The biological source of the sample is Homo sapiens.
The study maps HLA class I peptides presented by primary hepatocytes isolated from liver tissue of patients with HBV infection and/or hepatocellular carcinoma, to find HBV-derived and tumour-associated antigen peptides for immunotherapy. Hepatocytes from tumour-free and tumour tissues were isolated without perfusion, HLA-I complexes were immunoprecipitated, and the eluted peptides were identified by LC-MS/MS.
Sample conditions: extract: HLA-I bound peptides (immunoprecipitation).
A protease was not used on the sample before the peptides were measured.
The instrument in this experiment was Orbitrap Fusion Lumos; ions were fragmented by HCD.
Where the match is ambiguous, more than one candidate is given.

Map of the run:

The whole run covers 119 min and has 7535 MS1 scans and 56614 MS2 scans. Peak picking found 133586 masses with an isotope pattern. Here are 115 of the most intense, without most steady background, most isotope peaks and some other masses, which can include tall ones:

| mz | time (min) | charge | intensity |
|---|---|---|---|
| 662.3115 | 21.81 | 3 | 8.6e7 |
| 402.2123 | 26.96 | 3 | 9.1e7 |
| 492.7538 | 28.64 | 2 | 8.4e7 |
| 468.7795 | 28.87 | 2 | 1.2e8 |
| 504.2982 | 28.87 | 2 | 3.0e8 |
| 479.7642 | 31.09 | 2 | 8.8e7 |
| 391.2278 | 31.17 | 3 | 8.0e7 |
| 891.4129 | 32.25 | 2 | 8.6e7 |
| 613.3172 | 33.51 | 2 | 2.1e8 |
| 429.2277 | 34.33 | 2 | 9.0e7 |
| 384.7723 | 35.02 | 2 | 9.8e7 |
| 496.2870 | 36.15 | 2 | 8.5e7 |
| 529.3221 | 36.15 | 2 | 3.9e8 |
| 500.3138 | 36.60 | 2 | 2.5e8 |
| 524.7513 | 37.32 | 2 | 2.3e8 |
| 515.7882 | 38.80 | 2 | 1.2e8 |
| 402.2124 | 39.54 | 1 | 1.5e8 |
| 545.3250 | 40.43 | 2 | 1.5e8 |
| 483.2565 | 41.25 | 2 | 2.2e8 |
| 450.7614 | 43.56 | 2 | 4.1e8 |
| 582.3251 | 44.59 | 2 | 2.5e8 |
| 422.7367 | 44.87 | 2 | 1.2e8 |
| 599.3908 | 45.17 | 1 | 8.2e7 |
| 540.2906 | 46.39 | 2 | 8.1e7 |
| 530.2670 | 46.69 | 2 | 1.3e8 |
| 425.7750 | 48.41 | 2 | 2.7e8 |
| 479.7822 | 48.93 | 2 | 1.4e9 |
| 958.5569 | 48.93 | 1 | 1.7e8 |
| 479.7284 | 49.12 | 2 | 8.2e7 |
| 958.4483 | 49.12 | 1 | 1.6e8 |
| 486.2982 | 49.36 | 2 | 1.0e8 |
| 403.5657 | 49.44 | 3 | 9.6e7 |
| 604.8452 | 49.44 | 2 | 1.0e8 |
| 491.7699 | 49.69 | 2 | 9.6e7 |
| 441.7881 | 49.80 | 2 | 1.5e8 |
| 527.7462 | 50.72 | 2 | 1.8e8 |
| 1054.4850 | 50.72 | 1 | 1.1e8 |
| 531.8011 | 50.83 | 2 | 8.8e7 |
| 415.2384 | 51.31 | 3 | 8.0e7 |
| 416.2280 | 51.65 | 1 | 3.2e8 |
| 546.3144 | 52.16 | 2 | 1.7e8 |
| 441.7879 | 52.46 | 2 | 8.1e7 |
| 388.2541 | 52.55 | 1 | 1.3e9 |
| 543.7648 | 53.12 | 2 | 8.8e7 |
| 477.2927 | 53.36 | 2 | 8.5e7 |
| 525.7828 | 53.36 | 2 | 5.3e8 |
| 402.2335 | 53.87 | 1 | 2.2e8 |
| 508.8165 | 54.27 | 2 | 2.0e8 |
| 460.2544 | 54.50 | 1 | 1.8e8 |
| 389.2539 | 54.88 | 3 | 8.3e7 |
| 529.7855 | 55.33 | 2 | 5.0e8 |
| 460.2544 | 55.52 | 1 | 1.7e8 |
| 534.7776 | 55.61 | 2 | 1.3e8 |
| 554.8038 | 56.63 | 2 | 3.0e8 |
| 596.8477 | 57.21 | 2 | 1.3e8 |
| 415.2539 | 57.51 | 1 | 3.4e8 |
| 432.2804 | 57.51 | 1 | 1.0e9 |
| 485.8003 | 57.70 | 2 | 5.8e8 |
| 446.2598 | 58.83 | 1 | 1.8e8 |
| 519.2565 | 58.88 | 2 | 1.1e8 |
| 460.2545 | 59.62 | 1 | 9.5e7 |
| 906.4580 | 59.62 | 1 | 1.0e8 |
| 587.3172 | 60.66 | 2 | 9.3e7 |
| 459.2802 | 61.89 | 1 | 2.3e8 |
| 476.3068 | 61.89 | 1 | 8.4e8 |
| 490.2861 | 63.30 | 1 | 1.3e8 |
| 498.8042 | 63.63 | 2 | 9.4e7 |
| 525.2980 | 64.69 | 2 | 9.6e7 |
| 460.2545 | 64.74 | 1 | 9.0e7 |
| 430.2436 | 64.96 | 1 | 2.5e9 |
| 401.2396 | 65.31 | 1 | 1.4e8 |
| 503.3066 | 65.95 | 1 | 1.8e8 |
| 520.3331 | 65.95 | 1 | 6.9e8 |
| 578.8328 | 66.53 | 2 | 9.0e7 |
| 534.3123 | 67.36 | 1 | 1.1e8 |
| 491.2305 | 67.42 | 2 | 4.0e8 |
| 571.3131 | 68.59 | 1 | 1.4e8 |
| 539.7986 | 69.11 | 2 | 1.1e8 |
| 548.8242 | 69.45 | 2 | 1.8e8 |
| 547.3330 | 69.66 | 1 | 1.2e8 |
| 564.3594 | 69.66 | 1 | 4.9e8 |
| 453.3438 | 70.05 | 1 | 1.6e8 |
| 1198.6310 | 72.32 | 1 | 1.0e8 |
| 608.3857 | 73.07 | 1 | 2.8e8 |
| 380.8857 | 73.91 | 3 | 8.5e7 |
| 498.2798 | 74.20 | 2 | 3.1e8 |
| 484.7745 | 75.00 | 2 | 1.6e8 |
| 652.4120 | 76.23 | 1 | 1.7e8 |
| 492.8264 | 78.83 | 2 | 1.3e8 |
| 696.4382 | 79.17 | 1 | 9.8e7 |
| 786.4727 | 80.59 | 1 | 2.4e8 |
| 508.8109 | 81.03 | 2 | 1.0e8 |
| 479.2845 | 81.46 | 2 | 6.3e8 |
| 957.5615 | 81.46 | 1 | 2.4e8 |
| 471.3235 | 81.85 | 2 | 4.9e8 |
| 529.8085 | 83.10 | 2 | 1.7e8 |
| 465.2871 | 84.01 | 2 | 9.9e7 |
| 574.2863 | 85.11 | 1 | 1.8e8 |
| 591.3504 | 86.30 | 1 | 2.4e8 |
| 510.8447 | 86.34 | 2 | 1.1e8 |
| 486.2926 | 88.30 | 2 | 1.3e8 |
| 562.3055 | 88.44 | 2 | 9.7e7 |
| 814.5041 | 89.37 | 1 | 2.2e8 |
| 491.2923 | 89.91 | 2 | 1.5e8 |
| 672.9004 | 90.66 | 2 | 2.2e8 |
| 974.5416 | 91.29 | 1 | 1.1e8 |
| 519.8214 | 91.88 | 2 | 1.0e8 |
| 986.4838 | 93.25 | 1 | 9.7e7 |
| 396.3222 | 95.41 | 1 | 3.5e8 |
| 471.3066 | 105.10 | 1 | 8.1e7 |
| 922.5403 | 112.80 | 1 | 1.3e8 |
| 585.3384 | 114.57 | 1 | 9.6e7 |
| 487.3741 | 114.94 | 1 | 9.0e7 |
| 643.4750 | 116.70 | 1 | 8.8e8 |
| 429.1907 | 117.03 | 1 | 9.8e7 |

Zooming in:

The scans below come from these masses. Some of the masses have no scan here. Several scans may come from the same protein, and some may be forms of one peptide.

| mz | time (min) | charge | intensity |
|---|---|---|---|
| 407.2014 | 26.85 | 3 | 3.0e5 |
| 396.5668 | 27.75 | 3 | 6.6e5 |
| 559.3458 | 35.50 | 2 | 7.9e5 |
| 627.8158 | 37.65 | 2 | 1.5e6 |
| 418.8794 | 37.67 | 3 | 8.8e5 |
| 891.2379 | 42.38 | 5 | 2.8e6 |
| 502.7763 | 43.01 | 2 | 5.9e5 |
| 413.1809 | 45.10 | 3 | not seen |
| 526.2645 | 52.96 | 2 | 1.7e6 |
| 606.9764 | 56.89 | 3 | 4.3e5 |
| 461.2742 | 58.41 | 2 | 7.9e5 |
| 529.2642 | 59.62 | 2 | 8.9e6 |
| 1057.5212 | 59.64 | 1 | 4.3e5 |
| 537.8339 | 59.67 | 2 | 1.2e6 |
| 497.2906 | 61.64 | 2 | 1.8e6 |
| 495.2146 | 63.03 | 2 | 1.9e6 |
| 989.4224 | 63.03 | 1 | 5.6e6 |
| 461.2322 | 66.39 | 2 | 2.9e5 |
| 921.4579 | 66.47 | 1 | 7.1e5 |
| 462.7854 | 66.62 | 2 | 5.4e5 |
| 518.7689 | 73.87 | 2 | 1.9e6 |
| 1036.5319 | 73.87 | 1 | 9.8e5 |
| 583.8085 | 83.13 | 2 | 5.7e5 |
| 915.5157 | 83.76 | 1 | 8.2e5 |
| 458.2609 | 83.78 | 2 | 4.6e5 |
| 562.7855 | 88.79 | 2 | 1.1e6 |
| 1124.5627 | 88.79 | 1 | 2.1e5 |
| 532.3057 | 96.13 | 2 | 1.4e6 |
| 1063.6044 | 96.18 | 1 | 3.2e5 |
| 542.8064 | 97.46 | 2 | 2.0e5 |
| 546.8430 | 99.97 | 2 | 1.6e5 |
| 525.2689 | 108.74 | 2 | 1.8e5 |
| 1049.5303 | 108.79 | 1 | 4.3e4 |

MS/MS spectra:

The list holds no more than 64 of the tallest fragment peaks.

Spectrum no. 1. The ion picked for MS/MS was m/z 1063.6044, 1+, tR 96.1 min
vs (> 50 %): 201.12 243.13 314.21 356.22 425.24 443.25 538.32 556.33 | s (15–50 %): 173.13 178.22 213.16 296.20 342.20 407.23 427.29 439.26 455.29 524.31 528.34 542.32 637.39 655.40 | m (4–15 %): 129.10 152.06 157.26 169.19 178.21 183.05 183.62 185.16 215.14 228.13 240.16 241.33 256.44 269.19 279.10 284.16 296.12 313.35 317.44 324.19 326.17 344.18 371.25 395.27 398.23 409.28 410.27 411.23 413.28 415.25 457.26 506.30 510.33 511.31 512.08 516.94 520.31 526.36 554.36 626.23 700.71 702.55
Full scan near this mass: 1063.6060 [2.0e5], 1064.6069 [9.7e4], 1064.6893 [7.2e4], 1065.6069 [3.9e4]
Fragment matches: 173.13 (a2), 185.16 (int. VL-CO), 201.12 (b2), 213.16 (int. VL), 215.14 (int. LE-CO), 228.13 (int. IN), 243.13 (int. LE), 296.12 (y2), 314.21 (b3), 324.19 (int. VLE-H2O), 342.20 (int. VLE), 356.22 (int. LEL), 415.25 (a4), 425.24 (b4-H2O), 443.25 (b4), 455.29 (int. VLEL), 528.34 (a5), 538.32 (b5-H2O), 556.33 (b5), 637.39 (b6-H2O), 655.40 (b6)
Possible peptides:
  TVLELVINY: 99%
From: 2'-5'-oligoadenylate synthase 1 (OAS1, P00973)

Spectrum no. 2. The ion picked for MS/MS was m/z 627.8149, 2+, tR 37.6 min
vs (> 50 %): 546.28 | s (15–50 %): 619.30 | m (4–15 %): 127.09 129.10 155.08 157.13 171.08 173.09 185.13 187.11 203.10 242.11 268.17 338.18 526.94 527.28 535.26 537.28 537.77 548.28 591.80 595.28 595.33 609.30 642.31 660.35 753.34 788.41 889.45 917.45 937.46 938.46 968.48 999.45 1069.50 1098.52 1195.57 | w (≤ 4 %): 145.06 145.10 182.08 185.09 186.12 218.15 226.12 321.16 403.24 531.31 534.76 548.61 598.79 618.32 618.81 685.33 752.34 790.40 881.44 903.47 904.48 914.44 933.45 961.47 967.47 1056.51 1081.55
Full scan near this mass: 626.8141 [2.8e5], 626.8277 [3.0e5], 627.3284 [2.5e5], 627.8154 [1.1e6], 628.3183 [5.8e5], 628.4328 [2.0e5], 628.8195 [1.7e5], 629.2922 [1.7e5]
Fragment matches: 182.08 (y1), 321.16 (y2-NH3), 338.18 (y2), 403.24 (b3), 531.31 (b4), 537.28 (b8 2+), 595.28 (y4), 618.81 (parent-H2O 2+), 619.30 (parent-NH3 2+), 660.35 (b5), 788.41 (b6), 889.45 (a7), 917.45 (b7), 999.45 (y7), 1056.51 (b8-NH3), 1098.52 (y8)
Possible peptides:
  RVFQEQERY: 99%
From: Nuclear factor related to kappa-B-binding protein (NFRKB, Q6P4R8)

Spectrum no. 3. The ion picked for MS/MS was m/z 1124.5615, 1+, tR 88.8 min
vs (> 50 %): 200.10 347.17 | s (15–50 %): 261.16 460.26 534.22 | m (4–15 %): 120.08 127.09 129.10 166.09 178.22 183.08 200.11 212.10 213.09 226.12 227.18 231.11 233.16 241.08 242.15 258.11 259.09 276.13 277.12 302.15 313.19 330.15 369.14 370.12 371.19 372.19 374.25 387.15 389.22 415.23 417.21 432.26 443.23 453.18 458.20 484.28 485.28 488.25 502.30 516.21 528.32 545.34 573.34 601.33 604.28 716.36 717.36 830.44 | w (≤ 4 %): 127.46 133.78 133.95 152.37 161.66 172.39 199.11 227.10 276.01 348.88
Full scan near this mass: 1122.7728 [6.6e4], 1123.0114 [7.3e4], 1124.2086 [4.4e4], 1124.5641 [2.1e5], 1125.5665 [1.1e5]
Fragment matches: 120.08 (immonium F), 166.09 (y1), 200.10 (b2), 227.18 (int. LI), 233.16 (int. FL-CO), 241.08 (int. EE-H2O), 242.15 (int. IQ), 258.11 (int. QE), 259.09 (int. EE), 261.16 (int. FL), 276.13 (int. QF), 277.12 (y2-H2O), 347.17 (b3), 369.14 (int. QEE-H2O), 371.19 (int. IQE), 374.25 (int. FLI), 387.15 (int. QEE), 389.22 (int. QFL), 432.26 (a4), 443.23 (b4-NH3), 460.26 (b4), 502.30 (int. QFLI), 534.22 (y4-H2O), 545.34 (a5), 573.34 (b5), 830.44 (b7)
Possible peptides:
  AQFLIQEEF: 99%
From: Ubiquitin carboxyl-terminal hydrolase 25 (USP25, Q9UHP3)

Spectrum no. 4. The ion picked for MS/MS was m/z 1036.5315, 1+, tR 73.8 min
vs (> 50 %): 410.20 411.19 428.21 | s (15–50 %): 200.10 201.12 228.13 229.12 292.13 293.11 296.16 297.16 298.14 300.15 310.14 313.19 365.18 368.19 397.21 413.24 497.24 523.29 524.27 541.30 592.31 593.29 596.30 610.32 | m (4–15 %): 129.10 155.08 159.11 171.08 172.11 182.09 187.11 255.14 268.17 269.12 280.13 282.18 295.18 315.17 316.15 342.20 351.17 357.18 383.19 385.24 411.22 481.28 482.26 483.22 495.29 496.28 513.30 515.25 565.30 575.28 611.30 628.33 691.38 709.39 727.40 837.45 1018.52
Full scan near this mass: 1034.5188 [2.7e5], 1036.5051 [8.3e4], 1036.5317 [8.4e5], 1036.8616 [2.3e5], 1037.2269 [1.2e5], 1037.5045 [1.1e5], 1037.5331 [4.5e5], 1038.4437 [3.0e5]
Fragment matches: 159.11 (int. SV-CO), 172.11 (a2), 187.11 (int. SV), 200.10 (b2), 201.12 (int. LS), 228.13 (int. VQ), 229.12 (int. LD), 292.13 (y2-H2O), 297.16 (int. SVQ-H2O), 298.14 (int. DLS-H2O), 300.15 (int. ALD), 310.14 (y2), 313.19 (b3), 315.17 (int. SVQ), 316.15 (int. DLS), 342.20 (int. LDL), 410.20 (b4-H2O), 411.19 (b4-NH3), 413.24 (int. ALDL), 428.21 (b4), 513.30 (a5), 523.29 (b5-H2O), 524.27 (b5-NH3), 541.30 (b5), 610.32 (b6-H2O), 611.30 (b6-NH3), 628.33 (b6), 709.39 (b7-H2O), 727.40 (b7), 1018.52 (parent-H2O)
Possible peptides:
  QALDLSVQY: 99%
From: Sialic acid-binding Ig-like lectin 11 (SIGLEC11, Q96RL6)

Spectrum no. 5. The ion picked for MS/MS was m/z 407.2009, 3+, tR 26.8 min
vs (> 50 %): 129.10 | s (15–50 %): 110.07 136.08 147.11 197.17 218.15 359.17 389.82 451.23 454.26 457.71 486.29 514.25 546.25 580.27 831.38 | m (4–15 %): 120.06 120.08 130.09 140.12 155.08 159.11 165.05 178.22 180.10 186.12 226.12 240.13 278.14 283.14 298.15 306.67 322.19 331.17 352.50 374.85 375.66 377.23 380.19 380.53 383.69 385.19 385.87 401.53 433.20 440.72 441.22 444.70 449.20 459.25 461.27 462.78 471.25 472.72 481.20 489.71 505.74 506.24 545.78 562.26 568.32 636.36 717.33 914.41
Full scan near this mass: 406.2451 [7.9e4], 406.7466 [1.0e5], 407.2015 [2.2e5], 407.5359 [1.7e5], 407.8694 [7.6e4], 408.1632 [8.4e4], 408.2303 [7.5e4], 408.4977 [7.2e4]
Fragment matches: 110.07 (immonium H), 120.08 (immonium F), 226.12 (y3 2+), 322.19 (y2), 359.17 (y5 2+), 385.87 (parent-CH4SO 3+), 401.53 (parent-NH3 3+), 451.23 (y3), 457.71 (y7-CH4SO 2+), 481.20 (y7-NH3 2+), 489.71 (y7 2+), 514.25 (y8-CH4SO 2+), 546.25 (y8 2+), 562.26 (y4-H2O), 580.27 (y4), 717.33 (y5), 831.38 (y6), 914.41 (y7-CH4SO)
Possible peptides:
  KIM[Oxidation]NHEERF: 99%
From: Serine/threonine-protein kinase MRCK beta (CDC42BPB, Q9Y5S2)

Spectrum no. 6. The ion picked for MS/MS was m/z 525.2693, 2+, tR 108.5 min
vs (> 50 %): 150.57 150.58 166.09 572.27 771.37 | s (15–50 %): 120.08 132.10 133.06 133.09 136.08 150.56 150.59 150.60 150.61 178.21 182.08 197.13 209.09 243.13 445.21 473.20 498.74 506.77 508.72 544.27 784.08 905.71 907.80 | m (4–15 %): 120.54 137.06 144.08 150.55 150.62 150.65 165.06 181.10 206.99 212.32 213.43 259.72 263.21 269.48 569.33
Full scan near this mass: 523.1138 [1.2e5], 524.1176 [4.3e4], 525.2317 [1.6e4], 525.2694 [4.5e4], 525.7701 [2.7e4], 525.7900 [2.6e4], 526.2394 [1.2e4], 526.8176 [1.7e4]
Fragment matches: 120.08 (immonium F), 136.08 (immonium Y), 166.09 (y1), 181.10 (a2), 209.09 (b2), 445.21 (a4), 473.20 (b4), 544.27 (a5), 572.27 (b5), 771.37 (b7)
Possible peptides:
  [Gln->pyro-Glu]-QPTYVQALF: 98%
From: Growth factor receptor-bound protein 2 (GRB2, P62993)

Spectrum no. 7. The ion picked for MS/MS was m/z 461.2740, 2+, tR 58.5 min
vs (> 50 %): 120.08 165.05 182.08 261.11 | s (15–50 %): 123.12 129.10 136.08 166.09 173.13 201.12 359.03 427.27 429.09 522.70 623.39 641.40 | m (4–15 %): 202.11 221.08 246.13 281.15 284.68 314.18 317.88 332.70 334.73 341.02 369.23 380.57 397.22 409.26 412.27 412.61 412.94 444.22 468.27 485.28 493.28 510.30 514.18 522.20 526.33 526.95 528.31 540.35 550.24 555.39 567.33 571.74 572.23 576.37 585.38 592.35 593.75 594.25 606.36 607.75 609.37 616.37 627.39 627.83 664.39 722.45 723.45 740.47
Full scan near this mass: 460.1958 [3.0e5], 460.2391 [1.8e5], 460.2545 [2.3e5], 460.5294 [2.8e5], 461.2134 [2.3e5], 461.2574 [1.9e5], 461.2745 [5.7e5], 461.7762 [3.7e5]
Fragment matches: 136.08 (immonium Y), 182.08 (y1), 281.15 (y2), 314.18 (b3), 409.26 (b4-H2O), 427.27 (b4), 540.35 (b5), 623.39 (b6-H2O), 641.40 (b6), 722.45 (b7-H2O), 740.47 (b7)
Possible peptides:
  ANKLITVY: 90%
From: CCAAT/enhancer-binding protein zeta (CEBPZ, Q03701)

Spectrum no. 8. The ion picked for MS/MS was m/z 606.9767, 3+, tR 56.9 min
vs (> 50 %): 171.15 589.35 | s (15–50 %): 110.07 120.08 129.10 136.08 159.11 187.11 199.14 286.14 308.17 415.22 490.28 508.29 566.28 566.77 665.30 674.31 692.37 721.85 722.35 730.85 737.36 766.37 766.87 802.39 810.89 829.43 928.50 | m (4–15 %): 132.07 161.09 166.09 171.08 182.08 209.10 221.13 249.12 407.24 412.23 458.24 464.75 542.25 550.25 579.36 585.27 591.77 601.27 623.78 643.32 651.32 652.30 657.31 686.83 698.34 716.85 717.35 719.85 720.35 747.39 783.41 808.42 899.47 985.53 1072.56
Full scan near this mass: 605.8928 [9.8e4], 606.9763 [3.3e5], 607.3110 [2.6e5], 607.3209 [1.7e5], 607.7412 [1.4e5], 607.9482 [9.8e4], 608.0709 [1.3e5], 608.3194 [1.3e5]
Fragment matches: 110.07 (immonium H), 120.08 (immonium F), 136.08 (immonium Y), 161.09 (y2), 171.15 (a2), 199.14 (b2), 464.75 (y8 2+), 651.32 (y12 2+), 686.83 (y13 2+), 737.36 (y14 2+), 810.89 (y15 2+), 928.50 (y8), 985.53 (y9), 1072.56 (y10)
Possible peptides:
  VVFTANDSGPRHYTIAA: 99%
From: Transthyretin (TTR, O46375, Bos taurus), a common contaminant

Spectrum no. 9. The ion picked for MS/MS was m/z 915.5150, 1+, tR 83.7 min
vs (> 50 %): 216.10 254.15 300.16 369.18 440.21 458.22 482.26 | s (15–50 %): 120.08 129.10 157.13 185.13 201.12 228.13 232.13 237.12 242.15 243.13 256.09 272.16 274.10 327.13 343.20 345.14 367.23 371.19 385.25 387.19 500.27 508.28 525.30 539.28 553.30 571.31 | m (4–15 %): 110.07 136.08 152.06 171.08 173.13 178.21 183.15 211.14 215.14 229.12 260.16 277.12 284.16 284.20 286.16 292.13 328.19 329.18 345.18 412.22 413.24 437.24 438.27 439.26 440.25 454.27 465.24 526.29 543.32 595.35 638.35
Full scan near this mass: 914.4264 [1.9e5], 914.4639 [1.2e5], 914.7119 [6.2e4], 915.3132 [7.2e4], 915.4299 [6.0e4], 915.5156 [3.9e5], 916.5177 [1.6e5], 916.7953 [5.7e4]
Fragment matches: 157.13 (a2), 185.13 (b2), 232.13 (y2), 256.09 (int. DAS-H2O), 272.16 (a3), 274.10 (int. DAS), 300.16 (b3), 343.20 (a4), 371.19 (b4), 385.25 (int. ASIL), 387.19 (int. LDAS), 440.21 (b5-H2O), 458.22 (b5), 543.32 (a6), 553.30 (b6-H2O), 571.31 (b6)
Possible peptides:
  ALDASILNV: 99%
From: Regulator of G-protein signaling 12 (RGS12, O14924)

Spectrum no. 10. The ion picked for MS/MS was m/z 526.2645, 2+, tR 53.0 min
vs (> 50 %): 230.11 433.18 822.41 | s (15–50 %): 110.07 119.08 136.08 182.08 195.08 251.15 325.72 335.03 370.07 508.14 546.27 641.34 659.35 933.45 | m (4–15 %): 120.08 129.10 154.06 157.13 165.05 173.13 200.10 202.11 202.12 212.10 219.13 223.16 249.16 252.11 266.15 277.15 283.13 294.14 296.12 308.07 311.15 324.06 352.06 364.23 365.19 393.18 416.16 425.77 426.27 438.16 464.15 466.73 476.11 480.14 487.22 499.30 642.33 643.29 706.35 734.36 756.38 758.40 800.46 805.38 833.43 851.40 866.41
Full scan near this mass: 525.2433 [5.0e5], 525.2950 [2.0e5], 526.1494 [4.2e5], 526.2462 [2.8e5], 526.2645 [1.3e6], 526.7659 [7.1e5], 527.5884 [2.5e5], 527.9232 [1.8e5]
Fragment matches: 110.07 (immonium H), 136.08 (immonium Y), 182.08 (y1), 202.12 (a2), 212.10 (b2-H2O), 223.16 (int. IH-CO), 230.11 (b2), 249.16 (int. YI-CO), 251.15 (int. IH), 252.11 (int. HN), 277.15 (int. YI), 296.12 (y2), 364.23 (int. IIH), 365.19 (int. IHN), 393.18 (b3), 416.16 (y3-NH3), 433.18 (y3), 546.27 (y4), 642.33 (y5-NH3), 659.35 (y5), 822.41 (y6), 933.45 (y7-NH3)
Possible peptides:
  TQYIIHNY: 99%
From: Transforming growth factor-beta receptor-associated protein 1 (TGFBRAP1, Q8WUH2)

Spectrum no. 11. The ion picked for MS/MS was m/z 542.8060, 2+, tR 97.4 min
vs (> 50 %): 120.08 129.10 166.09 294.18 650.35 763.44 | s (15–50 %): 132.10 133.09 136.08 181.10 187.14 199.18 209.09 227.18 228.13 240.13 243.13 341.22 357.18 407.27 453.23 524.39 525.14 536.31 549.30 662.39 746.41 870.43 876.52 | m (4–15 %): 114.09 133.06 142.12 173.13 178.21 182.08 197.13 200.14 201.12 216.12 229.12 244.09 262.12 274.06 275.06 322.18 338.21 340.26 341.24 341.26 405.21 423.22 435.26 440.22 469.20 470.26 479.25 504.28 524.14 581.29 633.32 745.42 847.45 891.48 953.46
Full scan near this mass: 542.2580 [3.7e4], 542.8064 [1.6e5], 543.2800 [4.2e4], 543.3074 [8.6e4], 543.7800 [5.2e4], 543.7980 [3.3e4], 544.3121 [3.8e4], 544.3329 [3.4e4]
Fragment matches: 120.08 (immonium F), 166.09 (y1), 181.10 (a2), 199.18 (int. IL-CO), 200.14 (int. LN-CO), 209.09 (b2), 227.18 (int. IL), 228.13 (int. LN), 243.13 (int. LE), 294.18 (y2), 322.18 (b3), 341.22 (int. ILN), 357.18 (int. NLE), 405.21 (y3-H2O), 407.27 (a4), 423.22 (y3), 435.26 (b4), 470.26 (int. LNLE), 536.31 (y4), 549.30 (b5), 633.32 (y5-NH3), 650.35 (y5), 662.39 (b6), 746.41 (y6-NH3), 763.44 (y6), 876.52 (y7)
Possible peptides:
  [Gln->pyro-Glu]-QPILNLEKF: 99%
From: MAP kinase-activating death domain protein (MADD, Q8WXG6)

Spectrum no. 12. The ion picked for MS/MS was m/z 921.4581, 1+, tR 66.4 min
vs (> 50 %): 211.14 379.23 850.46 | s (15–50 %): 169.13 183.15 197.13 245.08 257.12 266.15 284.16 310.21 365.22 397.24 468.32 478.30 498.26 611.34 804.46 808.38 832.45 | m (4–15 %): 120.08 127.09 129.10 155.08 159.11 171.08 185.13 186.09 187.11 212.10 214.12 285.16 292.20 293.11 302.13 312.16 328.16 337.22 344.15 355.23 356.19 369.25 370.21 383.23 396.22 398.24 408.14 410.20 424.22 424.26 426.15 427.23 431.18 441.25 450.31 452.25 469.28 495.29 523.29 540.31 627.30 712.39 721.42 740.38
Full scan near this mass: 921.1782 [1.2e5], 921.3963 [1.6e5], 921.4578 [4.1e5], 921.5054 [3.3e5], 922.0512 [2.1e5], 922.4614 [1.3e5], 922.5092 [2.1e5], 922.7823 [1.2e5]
Fragment matches: 183.15 (a2), 211.14 (b2), 266.15 (int. PVS-H2O), 284.16 (int. PVS), 293.11 (y2-H2O), 302.13 (int. SVD), 310.21 (b3), 344.15 (int. VDE), 369.25 (a4), 379.23 (b4-H2O), 383.23 (int. PVSV), 397.24 (b4), 408.14 (y3-H2O), 426.15 (y3), 431.18 (int. SVDE), 478.30 (b5-H2O), 498.26 (int. PVSVD), 611.34 (b6), 627.30 (int. PVSVDE), 712.39 (a7), 740.38 (b7), 808.38 (y7)
Possible peptides:
  LPVSVDEY: 99%
From: Phosphatidylinositol transfer protein alpha isoform (PITPNA, Q00169)

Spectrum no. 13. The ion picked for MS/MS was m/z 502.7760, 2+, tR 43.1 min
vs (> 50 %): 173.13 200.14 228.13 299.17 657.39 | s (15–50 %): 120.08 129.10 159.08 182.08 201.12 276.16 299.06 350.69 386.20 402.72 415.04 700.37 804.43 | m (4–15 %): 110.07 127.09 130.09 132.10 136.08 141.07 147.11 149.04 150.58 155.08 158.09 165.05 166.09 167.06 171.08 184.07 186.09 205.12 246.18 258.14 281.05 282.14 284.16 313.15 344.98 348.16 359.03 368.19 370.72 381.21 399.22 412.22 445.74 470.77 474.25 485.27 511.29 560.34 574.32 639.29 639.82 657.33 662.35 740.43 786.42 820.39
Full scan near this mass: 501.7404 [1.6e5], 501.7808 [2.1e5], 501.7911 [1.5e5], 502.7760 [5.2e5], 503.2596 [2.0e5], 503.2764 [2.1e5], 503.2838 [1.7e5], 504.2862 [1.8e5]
Fragment matches: 129.10 (y1-H2O), 130.09 (y1-NH3), 147.11 (y1), 173.13 (a2), 201.12 (b2), 246.18 (y2), 284.16 (b3-CH4SO), 313.15 (int. PSQ), 348.16 (b3), 370.72 (y7-CH4SO 2+), 381.21 (b4-CH4SO), 402.72 (y7 2+), 412.22 (int. PSQV), 470.77 (parent-CH4SO 2+), 511.29 (int. PSQVV), 560.34 (y5), 657.39 (y6), 740.43 (y7-CH4SO), 786.42 (y7-H2O), 804.43 (y7)
Possible peptides:
  SLM[Oxidation]PSQVVK: 99%
From: EH domain-containing protein 1 (EHD1, Q9H4M9)

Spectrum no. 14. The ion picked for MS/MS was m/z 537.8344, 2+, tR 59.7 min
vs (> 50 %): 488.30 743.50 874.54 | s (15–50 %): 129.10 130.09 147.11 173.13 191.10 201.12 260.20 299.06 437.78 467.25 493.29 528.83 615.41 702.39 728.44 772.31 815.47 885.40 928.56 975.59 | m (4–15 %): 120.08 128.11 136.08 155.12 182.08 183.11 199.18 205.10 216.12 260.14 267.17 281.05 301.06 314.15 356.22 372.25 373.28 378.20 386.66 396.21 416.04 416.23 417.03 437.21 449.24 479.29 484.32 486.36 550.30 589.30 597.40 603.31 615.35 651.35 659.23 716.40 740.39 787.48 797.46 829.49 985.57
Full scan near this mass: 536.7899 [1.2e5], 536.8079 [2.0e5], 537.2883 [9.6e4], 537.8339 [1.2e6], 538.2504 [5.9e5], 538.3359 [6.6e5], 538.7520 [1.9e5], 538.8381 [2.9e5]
Fragment matches: 129.10 (y1-H2O), 130.09 (y1-NH3), 147.11 (y1), 173.13 (a2), 183.11 (b2-H2O), 201.12 (b2), 260.14 (int. MK), 260.20 (y2), 314.15 (b3-H2O), 356.22 (int. EIL), 372.25 (y6 2+), 373.28 (y3), 437.78 (y7 2+), 479.29 (y8-H2O 2+), 484.32 (int. KEIL), 486.36 (y4), 488.30 (y8 2+), 528.83 (parent-H2O 2+), 589.30 (b5), 597.40 (y5-H2O), 615.41 (y5), 702.39 (b6), 743.50 (y6), 787.48 (a7), 797.46 (b7-H2O), 815.47 (b7), 874.54 (y7), 928.56 (b8), 975.59 (y8)
Possible peptides:
  VTMKEILLK: 99%
From: Target of rapamycin complex 2 subunit MAPKAP1 (MAPKAP1, Q9BPZ7)

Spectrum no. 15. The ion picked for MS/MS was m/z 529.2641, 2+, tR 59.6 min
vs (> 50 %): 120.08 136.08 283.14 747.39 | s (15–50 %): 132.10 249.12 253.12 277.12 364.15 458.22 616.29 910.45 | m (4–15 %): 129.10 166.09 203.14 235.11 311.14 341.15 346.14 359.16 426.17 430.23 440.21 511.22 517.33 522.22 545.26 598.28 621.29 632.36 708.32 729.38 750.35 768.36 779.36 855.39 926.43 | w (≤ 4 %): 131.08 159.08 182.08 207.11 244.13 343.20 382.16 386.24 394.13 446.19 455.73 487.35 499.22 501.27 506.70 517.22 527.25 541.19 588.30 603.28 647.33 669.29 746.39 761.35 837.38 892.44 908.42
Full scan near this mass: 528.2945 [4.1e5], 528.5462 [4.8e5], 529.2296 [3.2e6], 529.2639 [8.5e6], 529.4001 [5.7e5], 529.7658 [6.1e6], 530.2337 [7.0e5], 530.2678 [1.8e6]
Fragment matches: 120.08 (immonium F), 131.08 (int. SA-CO), 132.10 (y1), 136.08 (immonium Y), 159.08 (int. SA), 203.14 (y2), 244.13 (int. DK), 283.14 (a2), 311.14 (b2), 343.20 (int. DKV), 359.16 (int. DDK), 386.24 (int. KVSA), 394.13 (int. YDD), 426.17 (b3), 430.23 (int. DKVS), 455.73 (y8 2+), 458.22 (int. DDKV), 517.33 (y5), 522.22 (int. YDDK), 541.19 (b4), 632.36 (y6), 669.29 (b5), 729.38 (y7-H2O), 747.39 (y7), 750.35 (b6-H2O), 768.36 (b6), 837.38 (b7-H2O), 855.39 (b7), 892.44 (y8-H2O), 908.42 (b8-H2O), 910.45 (y8), 926.43 (b8)
Possible peptides:
  FYDDKVSAL: 99%
From: Tensin-3 (TNS3, Q68CZ2)

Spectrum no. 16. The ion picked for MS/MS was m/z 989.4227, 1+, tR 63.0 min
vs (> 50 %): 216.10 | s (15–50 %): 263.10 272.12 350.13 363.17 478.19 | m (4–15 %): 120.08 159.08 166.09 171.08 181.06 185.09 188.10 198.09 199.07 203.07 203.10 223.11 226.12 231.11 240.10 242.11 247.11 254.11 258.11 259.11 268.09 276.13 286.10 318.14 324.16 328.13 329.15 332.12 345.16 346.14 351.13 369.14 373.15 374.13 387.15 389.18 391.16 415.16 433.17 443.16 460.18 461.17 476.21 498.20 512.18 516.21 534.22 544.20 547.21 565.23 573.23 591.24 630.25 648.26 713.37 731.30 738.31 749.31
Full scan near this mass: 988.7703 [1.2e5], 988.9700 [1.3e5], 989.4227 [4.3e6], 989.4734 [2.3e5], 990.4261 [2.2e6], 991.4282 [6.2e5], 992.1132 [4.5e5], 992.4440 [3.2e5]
Fragment matches: 120.08 (immonium F), 166.09 (y1), 188.10 (a2), 216.10 (b2), 223.11 (y2), 324.16 (y3), 332.12 (int. FDS-H2O), 350.13 (int. FDS), 363.17 (b3), 391.16 (int. QFD), 460.18 (b4-H2O), 461.17 (b4-NH3), 478.19 (b4), 547.21 (b5-H2O), 565.23 (b5), 648.26 (b6-H2O), 749.31 (b7-H2O)
Possible peptides:
  SQFDSTTGF: 99%
From: BET1 homolog (BET1, O15155)

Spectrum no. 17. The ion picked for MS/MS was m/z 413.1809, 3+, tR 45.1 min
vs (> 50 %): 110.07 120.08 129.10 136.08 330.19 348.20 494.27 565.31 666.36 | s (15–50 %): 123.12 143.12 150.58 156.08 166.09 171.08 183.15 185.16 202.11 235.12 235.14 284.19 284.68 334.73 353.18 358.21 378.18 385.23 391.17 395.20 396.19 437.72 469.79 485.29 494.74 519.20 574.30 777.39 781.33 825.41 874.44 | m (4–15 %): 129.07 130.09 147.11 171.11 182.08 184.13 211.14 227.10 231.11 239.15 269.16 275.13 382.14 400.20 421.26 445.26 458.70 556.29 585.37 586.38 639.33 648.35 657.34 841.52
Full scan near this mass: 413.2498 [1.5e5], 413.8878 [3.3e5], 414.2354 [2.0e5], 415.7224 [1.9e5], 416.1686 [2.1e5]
Fragment matches: 110.07 (immonium H), 120.08 (immonium F), 136.08 (immonium Y), 166.09 (y1), 235.14 (a2), 382.14 (int. HED), 391.17 (b6 2+), 400.20 (b3), 519.20 (int. HHED), 781.33 (b6)
Possible peptides:
  YVHHEDYQF: 85%
From: Monoacylglycerol lipase ABHD6 (ABHD6, Q9BV23)

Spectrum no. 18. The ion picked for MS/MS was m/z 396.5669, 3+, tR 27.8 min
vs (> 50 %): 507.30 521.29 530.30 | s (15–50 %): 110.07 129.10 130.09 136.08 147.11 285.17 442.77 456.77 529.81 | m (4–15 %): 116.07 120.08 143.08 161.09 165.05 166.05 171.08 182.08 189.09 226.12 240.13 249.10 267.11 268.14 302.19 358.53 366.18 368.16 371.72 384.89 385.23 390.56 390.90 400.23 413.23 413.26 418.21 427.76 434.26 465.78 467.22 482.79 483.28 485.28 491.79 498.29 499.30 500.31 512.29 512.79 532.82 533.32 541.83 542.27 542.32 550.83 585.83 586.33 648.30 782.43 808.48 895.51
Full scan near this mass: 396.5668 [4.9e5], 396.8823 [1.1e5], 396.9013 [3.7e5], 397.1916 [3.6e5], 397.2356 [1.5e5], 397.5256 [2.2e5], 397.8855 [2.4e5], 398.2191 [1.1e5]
Fragment matches: 129.10 (y1-H2O), 130.09 (y1-NH3), 147.11 (y1), 161.09 (a2), 171.08 (b2-H2O), 189.09 (b2), 371.72 (b6 2+), 390.56 (parent-H2O 3+), 390.90 (parent-H2O 3+ isotope), 400.23 (b7 2+), 427.76 (y7-NH3 2+), 456.77 (b8 2+), 491.79 (y8-NH3 2+), 499.30 (int. TQRL), 500.31 (y8 2+), 512.29 (b9-H2O 2+), 512.79 (b9-NH3 2+), 521.29 (b9 2+), 541.83 (y9-H2O 2+), 542.32 (y9-NH3 2+), 550.83 (y9 2+), 586.33 (b5), 782.43 (b7-NH3), 895.51 (b8-NH3)
Possible peptides:
  STQRLRGLEK: 98%
From: Serine/threonine-protein kinase MRCK beta (CDC42BPB, Q9Y5S2)
Further peaks fit a co-eluting peptide: RQQETEHVY (3+, m/z 397.19): 182.08 (y1), 285.17 (b2), 413.23 (b3), 418.21 (y3), 542.27 (b4), 648.30 (y5)

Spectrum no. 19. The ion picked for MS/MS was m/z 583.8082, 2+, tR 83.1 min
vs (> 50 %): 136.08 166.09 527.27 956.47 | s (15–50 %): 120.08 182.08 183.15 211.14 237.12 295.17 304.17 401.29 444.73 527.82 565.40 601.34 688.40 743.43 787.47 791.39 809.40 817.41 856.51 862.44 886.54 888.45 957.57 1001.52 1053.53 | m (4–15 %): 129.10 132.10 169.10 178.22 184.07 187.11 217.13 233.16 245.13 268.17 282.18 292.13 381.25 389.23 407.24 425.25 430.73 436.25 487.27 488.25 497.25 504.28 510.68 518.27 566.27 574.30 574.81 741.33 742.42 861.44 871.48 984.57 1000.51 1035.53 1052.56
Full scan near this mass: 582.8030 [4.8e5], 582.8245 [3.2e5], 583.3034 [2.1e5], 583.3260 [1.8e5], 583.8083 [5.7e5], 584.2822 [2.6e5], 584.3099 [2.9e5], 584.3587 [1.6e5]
Fragment matches: 120.08 (immonium F), 166.09 (y1), 183.15 (a2), 211.14 (b2), 237.12 (y2), 488.25 (int. PFDK), 504.28 (int. FDKI), 527.27 (y9 2+), 601.34 (b5), 791.39 (y7-H2O), 809.40 (y7), 956.47 (y8), 1001.52 (b9), 1053.53 (y9)
Possible peptides:
  LPFDKISEAF: 99%
From: All-trans-retinol dehydrogenase [NAD(+)] ADH4 (ADH4, P08319)

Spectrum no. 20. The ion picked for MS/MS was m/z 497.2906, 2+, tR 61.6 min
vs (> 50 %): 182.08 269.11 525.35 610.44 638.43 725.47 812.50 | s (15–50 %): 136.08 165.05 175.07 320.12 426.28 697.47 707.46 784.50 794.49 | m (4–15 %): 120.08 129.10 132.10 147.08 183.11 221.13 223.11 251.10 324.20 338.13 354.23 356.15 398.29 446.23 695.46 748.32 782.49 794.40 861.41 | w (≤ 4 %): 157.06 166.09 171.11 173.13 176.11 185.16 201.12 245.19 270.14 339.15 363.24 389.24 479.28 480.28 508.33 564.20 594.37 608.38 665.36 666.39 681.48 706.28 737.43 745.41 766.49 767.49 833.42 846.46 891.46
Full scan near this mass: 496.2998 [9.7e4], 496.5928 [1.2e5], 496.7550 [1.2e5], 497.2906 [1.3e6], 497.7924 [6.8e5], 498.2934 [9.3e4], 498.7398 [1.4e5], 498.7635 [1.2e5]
Fragment matches: 136.08 (immonium Y), 147.08 (int. SS-CO), 157.06 (int. SS-H2O), 171.11 (int. IG), 173.13 (int. IS-CO), 175.07 (int. SS), 182.08 (y1), 183.11 (int. IS-H2O), 201.12 (int. IS), 251.10 (y2-H2O), 269.11 (y2), 338.13 (y3-H2O), 354.23 (b7-H2O 2+), 356.15 (y3), 363.24 (b7 2+), 398.29 (a4), 426.28 (b4), 508.33 (b5-NH3), 525.35 (b5), 610.44 (a6), 638.43 (b6), 697.47 (a7), 707.46 (b7-H2O), 725.47 (b7), 784.50 (a8), 794.49 (b8-H2O), 812.50 (b8)
Possible peptides:
  RIGVVISSY: 99%
From: Tensin-3 (TNS3, Q68CZ2)

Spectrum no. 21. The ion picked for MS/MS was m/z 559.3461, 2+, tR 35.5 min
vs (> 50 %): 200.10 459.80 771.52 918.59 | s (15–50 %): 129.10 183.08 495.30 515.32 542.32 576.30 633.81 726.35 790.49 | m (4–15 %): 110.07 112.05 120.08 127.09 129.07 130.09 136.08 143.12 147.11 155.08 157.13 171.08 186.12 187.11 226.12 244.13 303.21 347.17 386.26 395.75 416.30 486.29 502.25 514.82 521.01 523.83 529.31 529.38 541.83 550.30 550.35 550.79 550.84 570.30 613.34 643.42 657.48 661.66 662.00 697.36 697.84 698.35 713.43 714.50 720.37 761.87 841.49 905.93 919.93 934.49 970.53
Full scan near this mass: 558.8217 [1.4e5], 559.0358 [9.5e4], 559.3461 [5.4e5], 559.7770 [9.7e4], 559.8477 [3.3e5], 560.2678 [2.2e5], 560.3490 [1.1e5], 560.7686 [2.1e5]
Fragment matches: 120.08 (immonium F), 129.10 (y1-H2O), 130.09 (y1-NH3), 147.11 (y1), 183.08 (b2-NH3), 186.12 (int. GK), 200.10 (b2), 303.21 (y2), 347.17 (b3), 386.26 (y7 2+), 416.30 (y3), 459.80 (y8 2+), 486.29 (b9 2+), 515.32 (y9-NH3 2+), 523.83 (y9 2+), 529.38 (y4), 657.48 (y5), 714.50 (y6), 771.52 (y7), 918.59 (y8)
Possible peptides:
  AQFGGKILRK: 99%
From: PHD and RING finger domain-containing protein 1 (PHRF1, Q9P1Y6)

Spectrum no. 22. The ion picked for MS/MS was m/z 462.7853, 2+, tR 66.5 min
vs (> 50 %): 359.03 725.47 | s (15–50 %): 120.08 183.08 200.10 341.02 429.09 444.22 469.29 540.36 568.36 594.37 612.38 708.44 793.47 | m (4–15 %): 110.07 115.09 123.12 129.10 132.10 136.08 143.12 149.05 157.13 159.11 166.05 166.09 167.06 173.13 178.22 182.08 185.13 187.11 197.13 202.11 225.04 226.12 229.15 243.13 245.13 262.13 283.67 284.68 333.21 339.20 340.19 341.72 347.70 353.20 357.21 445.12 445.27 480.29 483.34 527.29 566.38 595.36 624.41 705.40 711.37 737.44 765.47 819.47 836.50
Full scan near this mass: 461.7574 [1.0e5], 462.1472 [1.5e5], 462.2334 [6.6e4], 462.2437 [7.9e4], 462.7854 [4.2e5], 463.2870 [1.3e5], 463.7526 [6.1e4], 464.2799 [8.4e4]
Fragment matches: 132.10 (y1), 183.08 (b2-NH3), 200.10 (b2), 243.13 (y2-NH3), 284.68 (b5 2+), 333.21 (b6 2+), 340.19 (y3-NH3), 357.21 (y3), 469.29 (b4), 540.36 (a5), 568.36 (b5), 595.36 (y5-NH3), 612.38 (y5), 708.44 (y6-NH3), 725.47 (y6), 765.47 (a7), 793.47 (b7), 836.50 (y7-NH3)
Possible peptides:
  AQLRVPQL: 99%
From: MAP kinase-activating death domain protein (MADD, Q8WXG6)

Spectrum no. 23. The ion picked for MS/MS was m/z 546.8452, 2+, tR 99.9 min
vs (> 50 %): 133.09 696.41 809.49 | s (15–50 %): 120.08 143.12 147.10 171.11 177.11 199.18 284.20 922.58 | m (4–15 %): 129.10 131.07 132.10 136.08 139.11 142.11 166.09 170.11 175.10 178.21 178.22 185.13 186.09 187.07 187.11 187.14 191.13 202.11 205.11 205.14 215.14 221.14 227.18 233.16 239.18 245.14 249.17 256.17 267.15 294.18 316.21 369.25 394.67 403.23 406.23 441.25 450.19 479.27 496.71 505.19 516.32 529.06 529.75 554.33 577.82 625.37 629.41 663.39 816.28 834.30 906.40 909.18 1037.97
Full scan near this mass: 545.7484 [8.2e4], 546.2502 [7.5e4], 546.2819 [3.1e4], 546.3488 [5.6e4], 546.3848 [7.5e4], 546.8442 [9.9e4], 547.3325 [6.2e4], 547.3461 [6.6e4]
Fragment matches: nothing assigned
Possible peptides: none found

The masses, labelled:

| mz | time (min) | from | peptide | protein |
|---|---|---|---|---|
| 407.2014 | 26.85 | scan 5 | KIM[Oxidation]NHEERF | CDC42BPB |
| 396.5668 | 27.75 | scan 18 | STQRLRGLEK | CDC42BPB |
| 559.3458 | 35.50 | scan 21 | AQFGGKILRK | PHRF1 |
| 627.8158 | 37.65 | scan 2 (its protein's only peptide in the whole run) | RVFQEQERY | NFRKB (rests on one peptide) |
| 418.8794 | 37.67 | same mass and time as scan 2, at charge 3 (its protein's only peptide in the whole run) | RVFQEQERY | NFRKB (rests on one peptide) |
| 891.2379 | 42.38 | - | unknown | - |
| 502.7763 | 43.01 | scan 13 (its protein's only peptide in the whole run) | SLM[Oxidation]PSQVVK | EHD1 (rests on one peptide) |
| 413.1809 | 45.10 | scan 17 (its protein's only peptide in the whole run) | YVHHEDYQF | ABHD6 (rests on one peptide) |
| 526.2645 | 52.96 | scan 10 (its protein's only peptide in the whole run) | TQYIIHNY | TGFBRAP1 (rests on one peptide) |
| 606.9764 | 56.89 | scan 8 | VVFTANDSGPRHYTIAA | TTR of Bos taurus, a contaminant |
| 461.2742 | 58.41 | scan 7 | ANKLITVY | CEBPZ |
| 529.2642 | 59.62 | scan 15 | FYDDKVSAL | TNS3 |
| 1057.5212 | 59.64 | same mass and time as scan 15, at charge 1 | FYDDKVSAL | TNS3 |
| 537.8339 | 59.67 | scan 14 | VTMKEILLK | MAPKAP1 |
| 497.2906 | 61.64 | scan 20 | RIGVVISSY | TNS3 |
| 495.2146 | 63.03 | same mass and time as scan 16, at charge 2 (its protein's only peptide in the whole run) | SQFDSTTGF | BET1 (rests on one peptide) |
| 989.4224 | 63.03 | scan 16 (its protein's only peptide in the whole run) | SQFDSTTGF | BET1 (rests on one peptide) |
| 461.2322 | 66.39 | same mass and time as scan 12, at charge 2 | LPVSVDEY | PITPNA |
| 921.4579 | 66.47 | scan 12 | LPVSVDEY | PITPNA |
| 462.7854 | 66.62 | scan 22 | AQLRVPQL | MADD |
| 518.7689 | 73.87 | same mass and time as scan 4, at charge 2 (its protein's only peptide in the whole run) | QALDLSVQY | SIGLEC11 (rests on one peptide) |
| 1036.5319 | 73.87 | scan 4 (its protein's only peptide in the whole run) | QALDLSVQY | SIGLEC11 (rests on one peptide) |
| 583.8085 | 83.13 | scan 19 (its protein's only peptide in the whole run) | LPFDKISEAF | ADH4 (rests on one peptide) |
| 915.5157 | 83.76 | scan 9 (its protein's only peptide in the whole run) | ALDASILNV | RGS12 (rests on one peptide) |
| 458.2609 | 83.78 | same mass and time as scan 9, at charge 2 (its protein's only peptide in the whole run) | ALDASILNV | RGS12 (rests on one peptide) |
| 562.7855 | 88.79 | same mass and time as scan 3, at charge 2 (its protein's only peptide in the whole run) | AQFLIQEEF | USP25 (rests on one peptide) |
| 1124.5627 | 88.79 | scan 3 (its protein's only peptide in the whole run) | AQFLIQEEF | USP25 (rests on one peptide) |
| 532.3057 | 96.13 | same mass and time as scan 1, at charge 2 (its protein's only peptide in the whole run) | TVLELVINY | OAS1 (rests on one peptide) |
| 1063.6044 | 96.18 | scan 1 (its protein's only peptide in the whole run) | TVLELVINY | OAS1 (rests on one peptide) |
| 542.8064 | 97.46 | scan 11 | [Gln->pyro-Glu]-QPILNLEKF | MADD |
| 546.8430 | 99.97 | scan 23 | unknown | - |
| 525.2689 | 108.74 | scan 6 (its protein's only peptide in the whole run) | [Gln->pyro-Glu]-QPTYVQALF | GRB2 (rests on one peptide) |
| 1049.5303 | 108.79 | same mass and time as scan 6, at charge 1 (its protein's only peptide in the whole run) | [Gln->pyro-Glu]-QPTYVQALF | GRB2 (rests on one peptide) |

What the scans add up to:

- Scans 5 and 18: 2 peptides of Serine/threonine-protein kinase MRCK beta (CDC42BPB, Q9Y5S2). These scans cover residues 292-300 and 524-533 of its 1711 residues.
- Scans 11 and 22: 2 peptides of MAP kinase-activating death domain protein (MADD, Q8WXG6). These scans cover residues 440-448 and 1084-1091 of its 1647 residues.
- Scans 15 and 20: 2 peptides of Tensin-3 (TNS3, Q68CZ2). These scans cover residues 113-121 and 143-151 of its 1445 residues.